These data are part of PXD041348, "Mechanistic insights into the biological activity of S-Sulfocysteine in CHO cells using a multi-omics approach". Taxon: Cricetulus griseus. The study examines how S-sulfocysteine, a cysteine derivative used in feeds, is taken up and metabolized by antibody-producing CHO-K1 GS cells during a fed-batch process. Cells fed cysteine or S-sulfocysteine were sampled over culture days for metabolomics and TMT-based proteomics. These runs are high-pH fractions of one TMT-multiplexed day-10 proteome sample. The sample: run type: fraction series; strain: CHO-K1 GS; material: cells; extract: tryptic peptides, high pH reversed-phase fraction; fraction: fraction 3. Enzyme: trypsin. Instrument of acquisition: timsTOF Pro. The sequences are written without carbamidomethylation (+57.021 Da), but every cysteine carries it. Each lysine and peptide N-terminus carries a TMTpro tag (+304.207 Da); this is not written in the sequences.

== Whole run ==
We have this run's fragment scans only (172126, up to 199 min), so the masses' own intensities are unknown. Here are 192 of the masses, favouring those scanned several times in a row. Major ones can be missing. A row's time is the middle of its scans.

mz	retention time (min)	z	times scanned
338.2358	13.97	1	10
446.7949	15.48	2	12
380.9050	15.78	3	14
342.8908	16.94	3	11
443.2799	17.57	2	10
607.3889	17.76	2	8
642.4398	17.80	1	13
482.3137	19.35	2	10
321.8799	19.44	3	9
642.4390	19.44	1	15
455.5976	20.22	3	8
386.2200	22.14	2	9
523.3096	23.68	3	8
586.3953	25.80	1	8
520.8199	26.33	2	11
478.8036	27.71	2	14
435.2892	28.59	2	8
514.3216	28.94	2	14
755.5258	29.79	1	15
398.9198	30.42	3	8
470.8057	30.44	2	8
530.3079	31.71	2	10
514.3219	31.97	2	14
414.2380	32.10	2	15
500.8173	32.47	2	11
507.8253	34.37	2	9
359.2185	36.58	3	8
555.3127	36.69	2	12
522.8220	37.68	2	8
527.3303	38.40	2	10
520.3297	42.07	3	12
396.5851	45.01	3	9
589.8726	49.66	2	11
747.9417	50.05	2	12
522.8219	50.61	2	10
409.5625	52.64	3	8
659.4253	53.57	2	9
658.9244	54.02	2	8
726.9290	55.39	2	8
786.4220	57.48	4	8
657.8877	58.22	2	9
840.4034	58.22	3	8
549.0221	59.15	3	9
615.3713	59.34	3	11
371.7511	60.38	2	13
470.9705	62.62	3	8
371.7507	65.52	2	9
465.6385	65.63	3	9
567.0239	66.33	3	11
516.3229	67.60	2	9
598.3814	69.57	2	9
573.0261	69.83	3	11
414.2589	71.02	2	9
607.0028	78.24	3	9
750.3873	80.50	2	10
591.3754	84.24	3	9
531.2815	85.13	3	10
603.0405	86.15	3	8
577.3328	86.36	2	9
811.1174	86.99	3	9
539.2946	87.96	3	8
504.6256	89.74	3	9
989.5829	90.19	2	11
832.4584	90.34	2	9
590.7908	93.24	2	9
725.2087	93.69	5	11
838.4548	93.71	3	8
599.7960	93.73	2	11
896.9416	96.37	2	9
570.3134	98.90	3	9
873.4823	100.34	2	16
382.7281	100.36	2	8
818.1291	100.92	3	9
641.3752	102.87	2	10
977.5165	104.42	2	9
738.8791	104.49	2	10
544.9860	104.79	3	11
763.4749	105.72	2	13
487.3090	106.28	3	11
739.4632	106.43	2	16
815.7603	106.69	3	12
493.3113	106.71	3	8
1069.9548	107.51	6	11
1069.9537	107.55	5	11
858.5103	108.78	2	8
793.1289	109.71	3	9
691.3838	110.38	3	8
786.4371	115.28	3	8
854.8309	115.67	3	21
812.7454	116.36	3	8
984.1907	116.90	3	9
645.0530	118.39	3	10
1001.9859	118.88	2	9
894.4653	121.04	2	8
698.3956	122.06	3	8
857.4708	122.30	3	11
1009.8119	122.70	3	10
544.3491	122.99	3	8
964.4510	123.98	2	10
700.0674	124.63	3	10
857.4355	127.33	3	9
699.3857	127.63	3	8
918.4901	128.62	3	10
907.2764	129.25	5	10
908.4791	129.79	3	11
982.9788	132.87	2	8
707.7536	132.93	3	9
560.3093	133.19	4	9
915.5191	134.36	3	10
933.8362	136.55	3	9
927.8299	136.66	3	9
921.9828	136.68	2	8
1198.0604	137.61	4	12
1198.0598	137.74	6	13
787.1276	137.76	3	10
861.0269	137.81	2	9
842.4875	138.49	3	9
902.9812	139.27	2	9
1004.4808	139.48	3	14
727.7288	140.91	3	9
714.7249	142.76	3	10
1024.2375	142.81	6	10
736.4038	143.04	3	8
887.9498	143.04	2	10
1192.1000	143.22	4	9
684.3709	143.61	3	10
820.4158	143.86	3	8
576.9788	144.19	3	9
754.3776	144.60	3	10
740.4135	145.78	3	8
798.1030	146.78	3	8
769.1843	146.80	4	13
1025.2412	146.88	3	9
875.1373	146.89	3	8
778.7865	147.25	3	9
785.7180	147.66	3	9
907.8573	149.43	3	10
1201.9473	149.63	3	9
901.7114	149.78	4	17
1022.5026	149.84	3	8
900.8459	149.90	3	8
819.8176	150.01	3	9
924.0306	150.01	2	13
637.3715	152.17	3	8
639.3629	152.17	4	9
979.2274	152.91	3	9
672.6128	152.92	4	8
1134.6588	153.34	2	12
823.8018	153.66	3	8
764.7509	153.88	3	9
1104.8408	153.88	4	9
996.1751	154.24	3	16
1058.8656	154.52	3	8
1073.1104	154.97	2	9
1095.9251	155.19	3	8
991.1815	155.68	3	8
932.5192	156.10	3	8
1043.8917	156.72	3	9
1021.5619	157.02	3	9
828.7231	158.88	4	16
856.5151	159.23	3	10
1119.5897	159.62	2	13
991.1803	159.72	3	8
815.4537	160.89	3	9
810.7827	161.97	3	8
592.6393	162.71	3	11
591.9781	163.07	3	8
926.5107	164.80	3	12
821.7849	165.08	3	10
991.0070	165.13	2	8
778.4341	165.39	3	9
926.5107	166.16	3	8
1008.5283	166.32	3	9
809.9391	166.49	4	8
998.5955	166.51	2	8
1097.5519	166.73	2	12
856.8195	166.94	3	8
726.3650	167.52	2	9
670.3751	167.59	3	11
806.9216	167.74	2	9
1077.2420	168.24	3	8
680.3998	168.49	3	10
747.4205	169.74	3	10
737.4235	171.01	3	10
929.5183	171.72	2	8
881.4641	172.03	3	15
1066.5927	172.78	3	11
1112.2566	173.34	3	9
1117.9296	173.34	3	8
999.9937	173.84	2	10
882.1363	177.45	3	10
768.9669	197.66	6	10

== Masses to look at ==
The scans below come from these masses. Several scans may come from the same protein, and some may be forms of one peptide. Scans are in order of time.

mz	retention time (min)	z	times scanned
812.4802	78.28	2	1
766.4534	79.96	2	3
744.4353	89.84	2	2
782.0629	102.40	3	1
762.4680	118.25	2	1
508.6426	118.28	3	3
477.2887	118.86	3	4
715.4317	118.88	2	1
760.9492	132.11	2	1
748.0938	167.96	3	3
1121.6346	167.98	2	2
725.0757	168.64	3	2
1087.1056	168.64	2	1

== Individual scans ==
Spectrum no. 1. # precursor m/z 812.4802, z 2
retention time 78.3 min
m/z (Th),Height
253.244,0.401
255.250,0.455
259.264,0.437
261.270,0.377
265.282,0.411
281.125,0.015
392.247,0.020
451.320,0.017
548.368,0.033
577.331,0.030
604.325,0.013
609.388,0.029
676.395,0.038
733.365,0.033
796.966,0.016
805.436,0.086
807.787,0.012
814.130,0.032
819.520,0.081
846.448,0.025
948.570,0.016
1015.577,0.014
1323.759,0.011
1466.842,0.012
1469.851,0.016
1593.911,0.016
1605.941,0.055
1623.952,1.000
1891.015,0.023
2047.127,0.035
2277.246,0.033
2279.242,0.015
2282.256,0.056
Fragment ions: {"392.247": "b1", "451.320": "y1", "577.331": "b4", "609.388": "y3", "676.395": "b5", "805.436": "b6", "819.520": "y5", "948.570": "y6", "1015.577": "b8", "1623.952": "prec"}
Rank 1: SGGAVEPLGTK
Estimated probability: 0.90
Competing matches: none
From: Zinc finger protein ZPR1 (I79_019552, G3I7Q5)
Looks chimeric with: SPDELPATGGDGGKPK (3+), giving b3 604.325, b4 733.365, b5 846.448, b14 1891.015, y15 2047.127

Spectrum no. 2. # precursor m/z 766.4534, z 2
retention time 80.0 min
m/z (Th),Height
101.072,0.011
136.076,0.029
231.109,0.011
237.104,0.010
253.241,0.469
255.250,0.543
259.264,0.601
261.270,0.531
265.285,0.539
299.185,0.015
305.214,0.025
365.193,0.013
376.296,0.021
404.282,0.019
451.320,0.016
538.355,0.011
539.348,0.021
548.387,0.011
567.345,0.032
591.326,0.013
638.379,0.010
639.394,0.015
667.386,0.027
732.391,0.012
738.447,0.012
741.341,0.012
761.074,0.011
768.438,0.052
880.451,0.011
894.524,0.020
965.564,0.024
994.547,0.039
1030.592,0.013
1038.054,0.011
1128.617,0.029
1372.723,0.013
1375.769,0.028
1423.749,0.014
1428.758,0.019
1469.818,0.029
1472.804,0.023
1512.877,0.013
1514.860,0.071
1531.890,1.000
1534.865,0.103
Fragment ions: {"101.072": "immonium Q", "136.076": "immonium Y", "305.214": "intact tag", "404.282": "b1", "451.320": "y1", "538.355": "y2", "539.348": "a2", "567.345": "b2", "638.379": "b3", "667.386": "y3", "894.524": "y5", "965.564": "y6", "994.547": "b6", "1128.617": "y7", "1531.890": "prec"}
Rank 1: VYAQVESK
Estimated probability: 0.90
Competing matches: none
From: Large ribosomal subunit protein mL40 (Mrpl40, G3HEN4)

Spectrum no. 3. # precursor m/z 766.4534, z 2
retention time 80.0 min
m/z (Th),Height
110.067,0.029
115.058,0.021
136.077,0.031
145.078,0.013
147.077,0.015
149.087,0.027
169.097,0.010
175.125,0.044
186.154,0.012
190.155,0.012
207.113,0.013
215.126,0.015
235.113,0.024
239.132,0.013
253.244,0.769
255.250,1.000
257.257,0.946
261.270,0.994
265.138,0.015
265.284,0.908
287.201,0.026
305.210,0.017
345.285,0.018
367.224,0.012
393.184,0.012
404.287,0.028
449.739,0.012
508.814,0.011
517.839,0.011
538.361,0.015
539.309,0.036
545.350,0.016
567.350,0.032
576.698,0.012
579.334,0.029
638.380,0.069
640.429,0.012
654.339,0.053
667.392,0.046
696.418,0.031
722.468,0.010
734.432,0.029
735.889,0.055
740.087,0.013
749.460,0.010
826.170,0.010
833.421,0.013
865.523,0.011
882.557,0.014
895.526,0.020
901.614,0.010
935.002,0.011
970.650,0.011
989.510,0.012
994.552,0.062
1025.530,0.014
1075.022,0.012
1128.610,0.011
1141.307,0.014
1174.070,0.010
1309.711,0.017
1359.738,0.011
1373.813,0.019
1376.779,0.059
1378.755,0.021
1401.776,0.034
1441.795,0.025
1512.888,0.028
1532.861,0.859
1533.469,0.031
Same precursor as scan 2 and at about the same time. Shared peaks include that scan's b1, b2, b3, b6, y2, y3 and y7.
Fragment ions: {"136.077": "immonium Y", "404.287": "b1", "538.361": "y2", "567.350": "b2", "638.380": "b3", "667.392": "y3", "865.523": "b5", "994.552": "b6", "1128.610": "y7"}
Rank 1: VYAQVESK
Estimated probability: 0.90
Competing matches: none
From: Large ribosomal subunit protein mL40 (Mrpl40, G3HEN4)

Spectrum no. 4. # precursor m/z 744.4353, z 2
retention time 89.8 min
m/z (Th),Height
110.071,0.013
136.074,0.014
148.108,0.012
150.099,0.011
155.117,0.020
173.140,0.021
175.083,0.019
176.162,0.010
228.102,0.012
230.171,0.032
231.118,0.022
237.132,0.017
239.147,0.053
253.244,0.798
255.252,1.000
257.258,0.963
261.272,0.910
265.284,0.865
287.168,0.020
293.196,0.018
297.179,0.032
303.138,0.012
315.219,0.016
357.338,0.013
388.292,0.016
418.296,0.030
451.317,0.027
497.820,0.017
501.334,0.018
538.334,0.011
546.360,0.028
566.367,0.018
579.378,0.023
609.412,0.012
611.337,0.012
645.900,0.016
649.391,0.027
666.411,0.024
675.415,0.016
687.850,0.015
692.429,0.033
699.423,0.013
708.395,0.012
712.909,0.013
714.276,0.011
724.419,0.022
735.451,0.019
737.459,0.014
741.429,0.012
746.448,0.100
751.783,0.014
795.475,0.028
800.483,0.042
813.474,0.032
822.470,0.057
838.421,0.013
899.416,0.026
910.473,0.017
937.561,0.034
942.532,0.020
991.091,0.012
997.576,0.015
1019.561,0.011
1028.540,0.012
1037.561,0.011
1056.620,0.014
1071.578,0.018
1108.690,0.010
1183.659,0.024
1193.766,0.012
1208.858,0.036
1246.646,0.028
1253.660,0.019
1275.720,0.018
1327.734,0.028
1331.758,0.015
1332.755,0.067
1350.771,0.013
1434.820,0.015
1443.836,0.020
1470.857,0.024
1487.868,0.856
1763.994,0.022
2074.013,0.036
Fragment ions: {"418.296": "b1", "451.317": "y1", "546.360": "b2", "579.378": "y2", "649.391": "y3-NH3", "666.411": "y3", "795.475": "y4-H2O", "813.474": "y4", "822.470": "b4", "942.532": "y5", "1019.561": "b6-H2O", "1037.561": "b6", "1487.868": "prec"}
Rank 1: LQEFSQK
Estimated probability: 0.90
Competing matches: none
From: Zinc finger protein ZPR1 (I79_019552, G3I7Q5)

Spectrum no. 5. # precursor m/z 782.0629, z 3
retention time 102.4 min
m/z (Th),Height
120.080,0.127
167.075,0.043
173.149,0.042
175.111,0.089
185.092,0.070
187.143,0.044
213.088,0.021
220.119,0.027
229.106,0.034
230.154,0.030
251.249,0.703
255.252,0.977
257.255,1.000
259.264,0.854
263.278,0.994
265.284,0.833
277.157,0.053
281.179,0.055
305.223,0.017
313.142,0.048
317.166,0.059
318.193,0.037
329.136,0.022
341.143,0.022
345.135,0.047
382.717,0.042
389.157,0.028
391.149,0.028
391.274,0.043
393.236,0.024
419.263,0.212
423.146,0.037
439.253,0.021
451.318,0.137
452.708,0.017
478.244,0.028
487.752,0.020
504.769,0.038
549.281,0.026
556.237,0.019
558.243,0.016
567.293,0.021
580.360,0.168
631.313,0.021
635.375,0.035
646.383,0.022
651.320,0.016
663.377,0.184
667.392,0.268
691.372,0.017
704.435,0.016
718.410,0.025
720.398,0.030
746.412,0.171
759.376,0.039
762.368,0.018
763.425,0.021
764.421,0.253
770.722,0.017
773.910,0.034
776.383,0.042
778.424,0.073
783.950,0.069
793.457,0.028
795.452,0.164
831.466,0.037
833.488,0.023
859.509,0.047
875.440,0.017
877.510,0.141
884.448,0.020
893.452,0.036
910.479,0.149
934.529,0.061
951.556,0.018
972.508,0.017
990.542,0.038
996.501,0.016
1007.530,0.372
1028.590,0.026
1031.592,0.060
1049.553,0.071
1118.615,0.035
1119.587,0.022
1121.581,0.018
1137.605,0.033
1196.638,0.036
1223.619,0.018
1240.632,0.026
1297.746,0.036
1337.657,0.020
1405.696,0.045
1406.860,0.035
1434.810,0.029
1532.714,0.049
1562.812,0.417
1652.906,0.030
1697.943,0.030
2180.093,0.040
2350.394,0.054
Fragment ions: {"120.080": "immonium F", "341.143": "int. PDQ", "451.318": "y1", "580.360": "y2", "635.375": "a3", "663.377": "b3", "667.392": "y3", "746.412": "b4-H2O", "764.421": "b4", "776.383": "prec-NH3³⁺", "778.424": "y4-NH3", "795.452": "y4", "877.510": "b5", "893.452": "y5-NH3", "910.479": "y5", "934.529": "b6", "1007.530": "y6", "1049.553": "b7", "1121.581": "y7", "1223.619": "b9", "1337.657": "b10", "1532.714": "b12-NH3"}
Rank 1: NPFTLGDSSNPDQSEK
Estimated probability: 0.99
Competing matches: none
From: Zinc finger protein ZPR1 (I79_019552, G3I7Q5)

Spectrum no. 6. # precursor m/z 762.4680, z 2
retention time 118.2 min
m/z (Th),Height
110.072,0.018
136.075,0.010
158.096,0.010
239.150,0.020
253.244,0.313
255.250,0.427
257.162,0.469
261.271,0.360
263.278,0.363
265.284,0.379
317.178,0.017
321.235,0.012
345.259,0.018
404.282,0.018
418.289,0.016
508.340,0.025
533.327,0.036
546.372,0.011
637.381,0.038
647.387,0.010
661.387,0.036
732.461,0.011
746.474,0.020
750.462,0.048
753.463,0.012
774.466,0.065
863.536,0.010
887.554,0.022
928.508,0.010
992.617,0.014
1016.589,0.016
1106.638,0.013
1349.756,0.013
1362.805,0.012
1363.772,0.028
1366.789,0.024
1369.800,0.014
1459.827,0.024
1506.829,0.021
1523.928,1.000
Fragment ions: {"508.340": "y2", "533.327": "b2", "637.381": "y3", "661.387": "b3", "732.461": "y4-H2O", "746.474": "a4", "750.462": "y4", "753.463": "prec-H2O²⁺", "774.466": "b4", "863.536": "y5", "887.554": "b5", "1016.589": "b6", "1106.638": "y7", "1523.928": "prec"}
Rank 1: LDQIIEGK
Estimated probability: 0.90
Competing matches: none
From: Zinc finger protein ZPR1 (I79_019552, G3I7Q5)

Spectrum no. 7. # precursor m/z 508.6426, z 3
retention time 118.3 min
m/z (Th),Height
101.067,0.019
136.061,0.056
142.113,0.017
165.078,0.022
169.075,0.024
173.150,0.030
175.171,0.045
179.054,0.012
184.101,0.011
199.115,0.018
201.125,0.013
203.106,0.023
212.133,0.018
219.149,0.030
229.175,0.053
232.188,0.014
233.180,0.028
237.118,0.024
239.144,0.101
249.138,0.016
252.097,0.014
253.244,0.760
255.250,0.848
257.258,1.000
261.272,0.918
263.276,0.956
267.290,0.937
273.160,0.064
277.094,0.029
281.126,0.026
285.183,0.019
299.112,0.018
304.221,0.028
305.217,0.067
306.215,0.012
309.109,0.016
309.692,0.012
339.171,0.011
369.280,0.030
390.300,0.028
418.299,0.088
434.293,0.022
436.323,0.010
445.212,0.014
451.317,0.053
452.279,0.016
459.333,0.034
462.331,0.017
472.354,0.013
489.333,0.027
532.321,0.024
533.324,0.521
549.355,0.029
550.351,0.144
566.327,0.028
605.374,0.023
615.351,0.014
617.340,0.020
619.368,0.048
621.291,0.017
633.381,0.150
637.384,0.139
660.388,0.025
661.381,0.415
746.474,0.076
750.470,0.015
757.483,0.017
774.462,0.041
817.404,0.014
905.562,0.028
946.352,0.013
The same neutral mass as scan 6, in a different charge state and at about the same time. Recurring here: scan 6's b2, b3, b4, y3 and y4.
Fragment ions: {"390.300": "a1", "418.299": "b1", "434.293": "y1-NH3", "451.317": "y1", "533.324": "b2", "619.368": "y3-H2O", "633.381": "a3", "637.384": "y3", "661.381": "b3", "746.474": "a4", "750.470": "y4", "774.462": "b4"}
Rank 1: LDQIIEGK
Estimated probability: 0.90
Competing matches: none
From: Zinc finger protein ZPR1 (I79_019552, G3I7Q5)

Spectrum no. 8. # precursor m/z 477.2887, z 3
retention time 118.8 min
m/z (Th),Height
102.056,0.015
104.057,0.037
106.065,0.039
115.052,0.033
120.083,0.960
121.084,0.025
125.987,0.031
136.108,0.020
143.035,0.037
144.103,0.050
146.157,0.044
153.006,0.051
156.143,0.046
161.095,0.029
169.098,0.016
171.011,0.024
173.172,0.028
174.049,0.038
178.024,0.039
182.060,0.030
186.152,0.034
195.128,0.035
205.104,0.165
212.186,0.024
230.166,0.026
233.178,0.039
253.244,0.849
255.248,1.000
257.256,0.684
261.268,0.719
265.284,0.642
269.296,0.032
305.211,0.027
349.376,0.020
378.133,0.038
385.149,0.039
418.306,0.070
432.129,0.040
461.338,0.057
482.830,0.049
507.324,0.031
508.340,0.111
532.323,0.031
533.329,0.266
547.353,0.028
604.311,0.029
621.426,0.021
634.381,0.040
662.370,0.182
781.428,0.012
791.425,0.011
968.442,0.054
Fragment ions: {"102.056": "immonium E", "120.083": "immonium F", "418.306": "b1", "508.340": "y2", "533.329": "b2", "621.426": "y3", "634.381": "a3", "662.370": "b3", "791.425": "b4-H2O"}
Rank 1: IDEFIGK
Estimated probability: 0.90
Competing matches: none
From: Zinc finger protein ZPR1 (I79_019552, G3I7Q5)

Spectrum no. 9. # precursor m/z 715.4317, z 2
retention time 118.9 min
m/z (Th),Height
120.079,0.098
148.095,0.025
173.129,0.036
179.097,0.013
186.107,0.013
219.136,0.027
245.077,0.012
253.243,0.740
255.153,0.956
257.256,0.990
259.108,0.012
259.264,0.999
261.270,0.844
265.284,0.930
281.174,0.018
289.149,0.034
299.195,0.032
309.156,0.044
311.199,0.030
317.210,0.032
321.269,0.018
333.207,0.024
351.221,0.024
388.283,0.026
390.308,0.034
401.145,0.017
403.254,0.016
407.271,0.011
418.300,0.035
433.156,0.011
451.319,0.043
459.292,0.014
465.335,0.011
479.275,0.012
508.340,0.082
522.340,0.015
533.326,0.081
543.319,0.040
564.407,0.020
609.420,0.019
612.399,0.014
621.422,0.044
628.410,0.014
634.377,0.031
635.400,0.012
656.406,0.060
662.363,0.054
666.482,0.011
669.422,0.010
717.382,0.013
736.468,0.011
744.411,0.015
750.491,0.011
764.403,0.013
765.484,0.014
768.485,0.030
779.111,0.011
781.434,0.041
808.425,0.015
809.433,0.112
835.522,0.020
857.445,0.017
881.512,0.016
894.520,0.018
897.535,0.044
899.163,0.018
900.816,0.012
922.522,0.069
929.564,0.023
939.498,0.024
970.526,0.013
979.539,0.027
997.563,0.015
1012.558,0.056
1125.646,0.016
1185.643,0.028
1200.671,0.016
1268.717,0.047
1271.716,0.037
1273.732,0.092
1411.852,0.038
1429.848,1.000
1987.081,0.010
The same neutral mass as scan 8, in a different charge state and at about the same time. The peaks in common include that scan's b1, b2, b3, y2 and y3.
Fragment ions: {"120.079": "immonium F", "390.308": "a1", "418.300": "b1", "451.319": "y1", "508.340": "y2", "533.326": "b2", "621.422": "y3", "634.377": "a3", "662.363": "b3", "768.485": "y4", "781.434": "a4", "809.433": "b4", "894.520": "a5", "897.535": "y5", "922.522": "b5", "979.539": "b6", "1012.558": "y6", "1429.848": "prec"}
Rank 1: IDEFIGK
Estimated probability: 0.90
Competing matches: none
From: Zinc finger protein ZPR1 (I79_019552, G3I7Q5)

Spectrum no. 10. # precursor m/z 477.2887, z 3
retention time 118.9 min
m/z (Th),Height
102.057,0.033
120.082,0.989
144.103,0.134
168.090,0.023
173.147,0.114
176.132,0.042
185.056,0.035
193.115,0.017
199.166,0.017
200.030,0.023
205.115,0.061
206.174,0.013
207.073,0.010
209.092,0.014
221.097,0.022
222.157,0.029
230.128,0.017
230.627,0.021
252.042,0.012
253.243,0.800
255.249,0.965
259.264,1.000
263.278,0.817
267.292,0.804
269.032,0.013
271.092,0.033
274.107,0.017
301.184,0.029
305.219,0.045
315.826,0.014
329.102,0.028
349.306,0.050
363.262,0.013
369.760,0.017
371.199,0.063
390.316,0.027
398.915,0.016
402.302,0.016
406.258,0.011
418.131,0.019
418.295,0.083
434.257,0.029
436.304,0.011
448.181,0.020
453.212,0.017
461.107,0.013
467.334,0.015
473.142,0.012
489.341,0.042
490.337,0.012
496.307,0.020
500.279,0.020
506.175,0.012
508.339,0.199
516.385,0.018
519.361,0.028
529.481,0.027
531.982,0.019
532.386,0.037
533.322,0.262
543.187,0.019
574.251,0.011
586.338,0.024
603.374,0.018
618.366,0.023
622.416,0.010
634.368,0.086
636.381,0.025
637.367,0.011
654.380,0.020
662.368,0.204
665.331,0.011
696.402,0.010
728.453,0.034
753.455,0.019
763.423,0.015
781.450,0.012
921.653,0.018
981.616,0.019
The same precursor as scan 8 and at about the same time. Shared peaks include that scan's b1, b2, b3 and y2.
Fragment ions: {"120.082": "immonium F", "418.295": "b1", "508.339": "y2", "533.322": "b2", "634.368": "a3", "662.368": "b3"}
Rank 1: IDEFIGK
Estimated probability: 0.75
Competing matches: none
From: Zinc finger protein ZPR1 (I79_019552, G3I7Q5), if the peptide is right

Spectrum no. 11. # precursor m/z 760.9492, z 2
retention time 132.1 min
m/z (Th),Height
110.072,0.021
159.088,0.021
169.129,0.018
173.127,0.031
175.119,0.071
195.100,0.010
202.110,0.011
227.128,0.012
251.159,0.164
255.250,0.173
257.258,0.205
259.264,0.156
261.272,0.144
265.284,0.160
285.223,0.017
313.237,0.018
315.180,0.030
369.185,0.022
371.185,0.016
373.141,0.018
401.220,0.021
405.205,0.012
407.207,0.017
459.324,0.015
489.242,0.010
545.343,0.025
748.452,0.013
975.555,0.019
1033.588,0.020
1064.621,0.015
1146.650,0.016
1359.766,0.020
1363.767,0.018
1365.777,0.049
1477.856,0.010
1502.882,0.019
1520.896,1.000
Fragment ions: {"175.119": "y1", "545.343": "y5", "748.452": "b5", "975.555": "y9", "1033.588": "b8", "1520.896": "prec"}
Rank 1: GALTTVEGLISR
Estimated probability: 0.90
Competing matches: none
From: Zinc finger protein ZPR1 (I79_019552, G3I7Q5)

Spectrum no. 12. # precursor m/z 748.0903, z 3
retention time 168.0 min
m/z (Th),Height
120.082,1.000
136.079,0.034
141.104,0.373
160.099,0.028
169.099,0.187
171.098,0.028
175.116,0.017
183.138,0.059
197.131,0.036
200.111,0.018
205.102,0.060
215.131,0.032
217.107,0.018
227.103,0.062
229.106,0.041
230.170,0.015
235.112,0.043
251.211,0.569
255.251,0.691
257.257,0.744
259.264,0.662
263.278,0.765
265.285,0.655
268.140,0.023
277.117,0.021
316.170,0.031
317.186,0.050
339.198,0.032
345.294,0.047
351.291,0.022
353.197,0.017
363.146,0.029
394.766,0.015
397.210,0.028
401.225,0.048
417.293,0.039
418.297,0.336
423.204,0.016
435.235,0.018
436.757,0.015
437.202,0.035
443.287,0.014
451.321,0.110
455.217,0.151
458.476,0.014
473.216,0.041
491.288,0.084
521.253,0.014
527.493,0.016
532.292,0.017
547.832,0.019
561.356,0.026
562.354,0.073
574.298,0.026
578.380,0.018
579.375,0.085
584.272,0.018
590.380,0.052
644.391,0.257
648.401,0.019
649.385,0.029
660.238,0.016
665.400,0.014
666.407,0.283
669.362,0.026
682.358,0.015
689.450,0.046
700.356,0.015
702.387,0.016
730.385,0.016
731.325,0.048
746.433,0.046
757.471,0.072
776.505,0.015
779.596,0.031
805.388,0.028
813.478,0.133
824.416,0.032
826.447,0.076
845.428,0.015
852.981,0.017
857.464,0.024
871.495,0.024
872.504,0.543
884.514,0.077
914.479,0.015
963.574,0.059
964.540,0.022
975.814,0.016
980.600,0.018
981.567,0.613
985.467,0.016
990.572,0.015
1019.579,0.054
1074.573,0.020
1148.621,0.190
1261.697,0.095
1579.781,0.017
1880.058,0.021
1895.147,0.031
Fragment ions: {"120.082": "immonium F", "418.297": "b1", "451.321": "y1", "491.288": "y6²⁺", "547.832": "y7²⁺", "562.354": "y2-NH3", "579.375": "y2", "644.391": "b3", "648.401": "y3-H2O", "649.385": "y3-NH3", "666.407": "y3", "731.325": "int. PELDFE", "757.471": "b4", "813.478": "y4", "872.504": "b5", "884.514": "y5", "964.540": "y6-NH3", "981.567": "y6", "1019.579": "b6", "1148.621": "b7", "1261.697": "b8"}
Rank 1: IPELDFEIPAFSQK
Estimated probability: 0.99
Competing matches: none
From: Zinc finger protein ZPR1 (I79_019552, G3I7Q5)

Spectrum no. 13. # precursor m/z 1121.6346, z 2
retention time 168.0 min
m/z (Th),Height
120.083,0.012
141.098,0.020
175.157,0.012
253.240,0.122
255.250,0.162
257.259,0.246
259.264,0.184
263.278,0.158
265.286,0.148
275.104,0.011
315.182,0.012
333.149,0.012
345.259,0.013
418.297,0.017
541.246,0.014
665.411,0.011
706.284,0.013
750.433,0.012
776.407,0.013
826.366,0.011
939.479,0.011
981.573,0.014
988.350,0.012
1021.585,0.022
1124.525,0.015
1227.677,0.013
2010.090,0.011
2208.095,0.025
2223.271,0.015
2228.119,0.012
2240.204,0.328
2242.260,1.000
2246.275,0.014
Fragment ions: {"120.083": "immonium F", "418.297": "b1", "981.573": "y6", "2242.260": "prec"}
Rank 1: IPELDFEIPAFSQK
Estimated probability: 0.60
Competing matches: none
From: Zinc finger protein ZPR1 (I79_019552, G3I7Q5), if the peptide is right

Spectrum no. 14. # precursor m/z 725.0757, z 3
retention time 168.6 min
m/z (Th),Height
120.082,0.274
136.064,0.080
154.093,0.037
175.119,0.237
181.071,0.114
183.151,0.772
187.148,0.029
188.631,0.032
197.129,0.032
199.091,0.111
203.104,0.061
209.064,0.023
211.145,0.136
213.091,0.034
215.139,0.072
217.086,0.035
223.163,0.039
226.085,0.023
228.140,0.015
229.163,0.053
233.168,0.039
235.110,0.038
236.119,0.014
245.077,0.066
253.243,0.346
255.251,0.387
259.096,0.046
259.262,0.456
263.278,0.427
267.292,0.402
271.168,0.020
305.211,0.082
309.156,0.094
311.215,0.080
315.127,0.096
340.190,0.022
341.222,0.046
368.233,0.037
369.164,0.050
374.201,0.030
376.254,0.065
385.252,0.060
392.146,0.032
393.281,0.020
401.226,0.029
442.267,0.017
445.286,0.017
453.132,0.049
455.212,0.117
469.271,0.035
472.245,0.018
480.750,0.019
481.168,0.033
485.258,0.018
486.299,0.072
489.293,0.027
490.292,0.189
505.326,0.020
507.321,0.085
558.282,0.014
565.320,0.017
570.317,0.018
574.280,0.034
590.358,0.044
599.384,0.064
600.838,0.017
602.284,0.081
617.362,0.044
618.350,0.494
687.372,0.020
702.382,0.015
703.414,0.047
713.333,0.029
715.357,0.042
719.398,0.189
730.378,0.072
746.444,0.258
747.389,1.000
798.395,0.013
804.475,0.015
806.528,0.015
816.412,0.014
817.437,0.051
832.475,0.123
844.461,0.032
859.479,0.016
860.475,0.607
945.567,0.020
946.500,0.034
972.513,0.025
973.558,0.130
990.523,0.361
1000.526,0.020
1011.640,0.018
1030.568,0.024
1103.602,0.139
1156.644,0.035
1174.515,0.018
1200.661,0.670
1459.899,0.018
Fragment ions: {"120.082": "immonium F", "175.119": "y1", "197.129": "int. IT-H2O", "211.145": "int. IP", "215.139": "int. IT", "245.077": "int. ED", "305.211": "intact tag", "368.233": "y3-NH3", "376.254": "b1", "385.252": "y3", "392.146": "int. EDF", "455.212": "int. PIED", "469.271": "y4-NH3", "486.299": "y4", "490.292": "b2", "590.358": "a3", "599.384": "y5", "600.838": "y10²⁺", "618.350": "b3", "715.357": "int. PIEDFI", "719.398": "prec-NH3³⁺", "730.378": "b4-NH3", "746.444": "y6", "747.389": "b4", "832.475": "a5", "844.461": "y7-NH3", "860.475": "b5", "945.567": "a6", "972.513": "y8-H2O", "973.558": "b6", "990.523": "y8", "1103.602": "y9", "1200.661": "y10"}
Rank 1: ANQELIPIEDFITPLR
Estimated probability: 0.99
Competing matches: none
From: Large ribosomal subunit protein mL40 (Mrpl40, G3HEN4)

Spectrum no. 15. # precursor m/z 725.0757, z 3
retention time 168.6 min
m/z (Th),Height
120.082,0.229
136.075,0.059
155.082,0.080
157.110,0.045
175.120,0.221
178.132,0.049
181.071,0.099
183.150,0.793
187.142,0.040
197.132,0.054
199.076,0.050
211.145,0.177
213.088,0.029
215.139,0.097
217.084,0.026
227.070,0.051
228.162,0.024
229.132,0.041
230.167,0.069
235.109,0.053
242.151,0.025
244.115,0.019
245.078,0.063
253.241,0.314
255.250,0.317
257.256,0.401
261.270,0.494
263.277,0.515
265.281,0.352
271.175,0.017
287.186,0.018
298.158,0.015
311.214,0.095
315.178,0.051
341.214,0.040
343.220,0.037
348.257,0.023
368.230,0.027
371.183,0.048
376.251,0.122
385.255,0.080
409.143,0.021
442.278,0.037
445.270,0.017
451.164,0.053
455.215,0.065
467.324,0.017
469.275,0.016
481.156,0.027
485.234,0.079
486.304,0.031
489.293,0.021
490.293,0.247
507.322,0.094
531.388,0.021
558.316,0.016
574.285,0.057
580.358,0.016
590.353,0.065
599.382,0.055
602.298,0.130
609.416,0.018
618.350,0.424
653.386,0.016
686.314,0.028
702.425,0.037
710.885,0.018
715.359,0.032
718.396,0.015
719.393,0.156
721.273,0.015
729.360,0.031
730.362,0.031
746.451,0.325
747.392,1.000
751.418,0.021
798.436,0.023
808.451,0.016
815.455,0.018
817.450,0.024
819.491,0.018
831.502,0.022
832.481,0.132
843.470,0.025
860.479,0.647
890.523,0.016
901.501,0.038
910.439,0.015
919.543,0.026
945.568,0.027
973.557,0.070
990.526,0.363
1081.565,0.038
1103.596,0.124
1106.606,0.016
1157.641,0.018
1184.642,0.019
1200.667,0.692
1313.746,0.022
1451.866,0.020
The same precursor as scan 14 and at about the same time. Shared peaks include scan 14's y1, y3, y4, y5, y6, y8, y9 and y10.
Fragment ions: {"120.082": "immonium F", "157.110": "y1-H2O", "175.120": "y1", "183.150": "int. IP-CO", "187.142": "int. IT-CO", "211.145": "int. IP", "215.139": "int. IT", "245.078": "int. ED", "271.175": "y2-NH3", "348.257": "a1", "368.230": "y3-NH3", "376.251": "b1", "385.255": "y3", "455.215": "int. PIED", "469.275": "y4-NH3", "485.234": "int. NQEL", "486.304": "y4", "490.293": "b2", "590.353": "a3", "599.382": "y5", "618.350": "b3", "719.393": "prec-NH3³⁺", "730.362": "b4-NH3", "746.451": "y6", "747.392": "b4", "832.481": "a5", "860.479": "b5", "945.568": "a6", "973.557": "b6", "990.526": "y8", "1103.596": "y9", "1200.667": "y10", "1313.746": "y11"}
Rank 1: ANQELIPIEDFITPLR
Estimated probability: 0.99
Competing matches: none
From: Large ribosomal subunit protein mL40 (Mrpl40, G3HEN4)

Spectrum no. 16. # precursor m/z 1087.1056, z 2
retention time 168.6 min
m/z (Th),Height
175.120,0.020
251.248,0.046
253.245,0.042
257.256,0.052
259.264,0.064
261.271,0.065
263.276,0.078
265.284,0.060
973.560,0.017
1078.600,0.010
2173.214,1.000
Fragment ions: {"175.120": "y1", "973.560": "b6", "1078.600": "prec-NH3²⁺", "2173.214": "prec"}
Rank 1: ANQELIPIEDFITPLR
Estimated probability: 0.60
Competing matches: none
From: Large ribosomal subunit protein mL40 (Mrpl40, G3HEN4), if the peptide is right

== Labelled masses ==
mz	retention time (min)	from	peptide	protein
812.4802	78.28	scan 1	SGGAVEPLGTK	Zinc finger protein ZPR1 (G3I7Q5)
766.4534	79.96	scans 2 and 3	VYAQVESK	Mrpl40
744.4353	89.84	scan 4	LQEFSQK	Zinc finger protein ZPR1 (G3I7Q5)
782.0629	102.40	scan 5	NPFTLGDSSNPDQSEK	Zinc finger protein ZPR1 (G3I7Q5)
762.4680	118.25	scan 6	LDQIIEGK	Zinc finger protein ZPR1 (G3I7Q5)
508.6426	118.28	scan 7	LDQIIEGK	Zinc finger protein ZPR1 (G3I7Q5)
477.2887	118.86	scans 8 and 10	IDEFIGK	Zinc finger protein ZPR1 (G3I7Q5)
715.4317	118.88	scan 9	IDEFIGK	Zinc finger protein ZPR1 (G3I7Q5)
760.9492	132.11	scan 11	GALTTVEGLISR	Zinc finger protein ZPR1 (G3I7Q5)
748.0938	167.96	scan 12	IPELDFEIPAFSQK	Zinc finger protein ZPR1 (G3I7Q5)
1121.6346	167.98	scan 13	IPELDFEIPAFSQK (uncertain)	Zinc finger protein ZPR1 (G3I7Q5), if the peptide is right
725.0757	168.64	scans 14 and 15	ANQELIPIEDFITPLR	Mrpl40
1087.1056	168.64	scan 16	ANQELIPIEDFITPLR (uncertain)	Mrpl40, if the peptide is right

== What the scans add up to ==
- Scans 1, 4, 5, 6, 7, 8, 9, 11 and 12: 7 peptides of Zinc finger protein ZPR1 (I79_019552, G3I7Q5). These scans cover residues 127-152, 175-181, 300-310 and 368-398 of its 503 residues. Scans 10 and 13 may belong here too.
- Scans 2, 3, 14 and 15: 2 peptides of Large ribosomal subunit protein mL40 (Mrpl40, G3HEN4). These scans cover residues 78-93 and 198-205 of its 206 residues. Scan 16 may belong here too.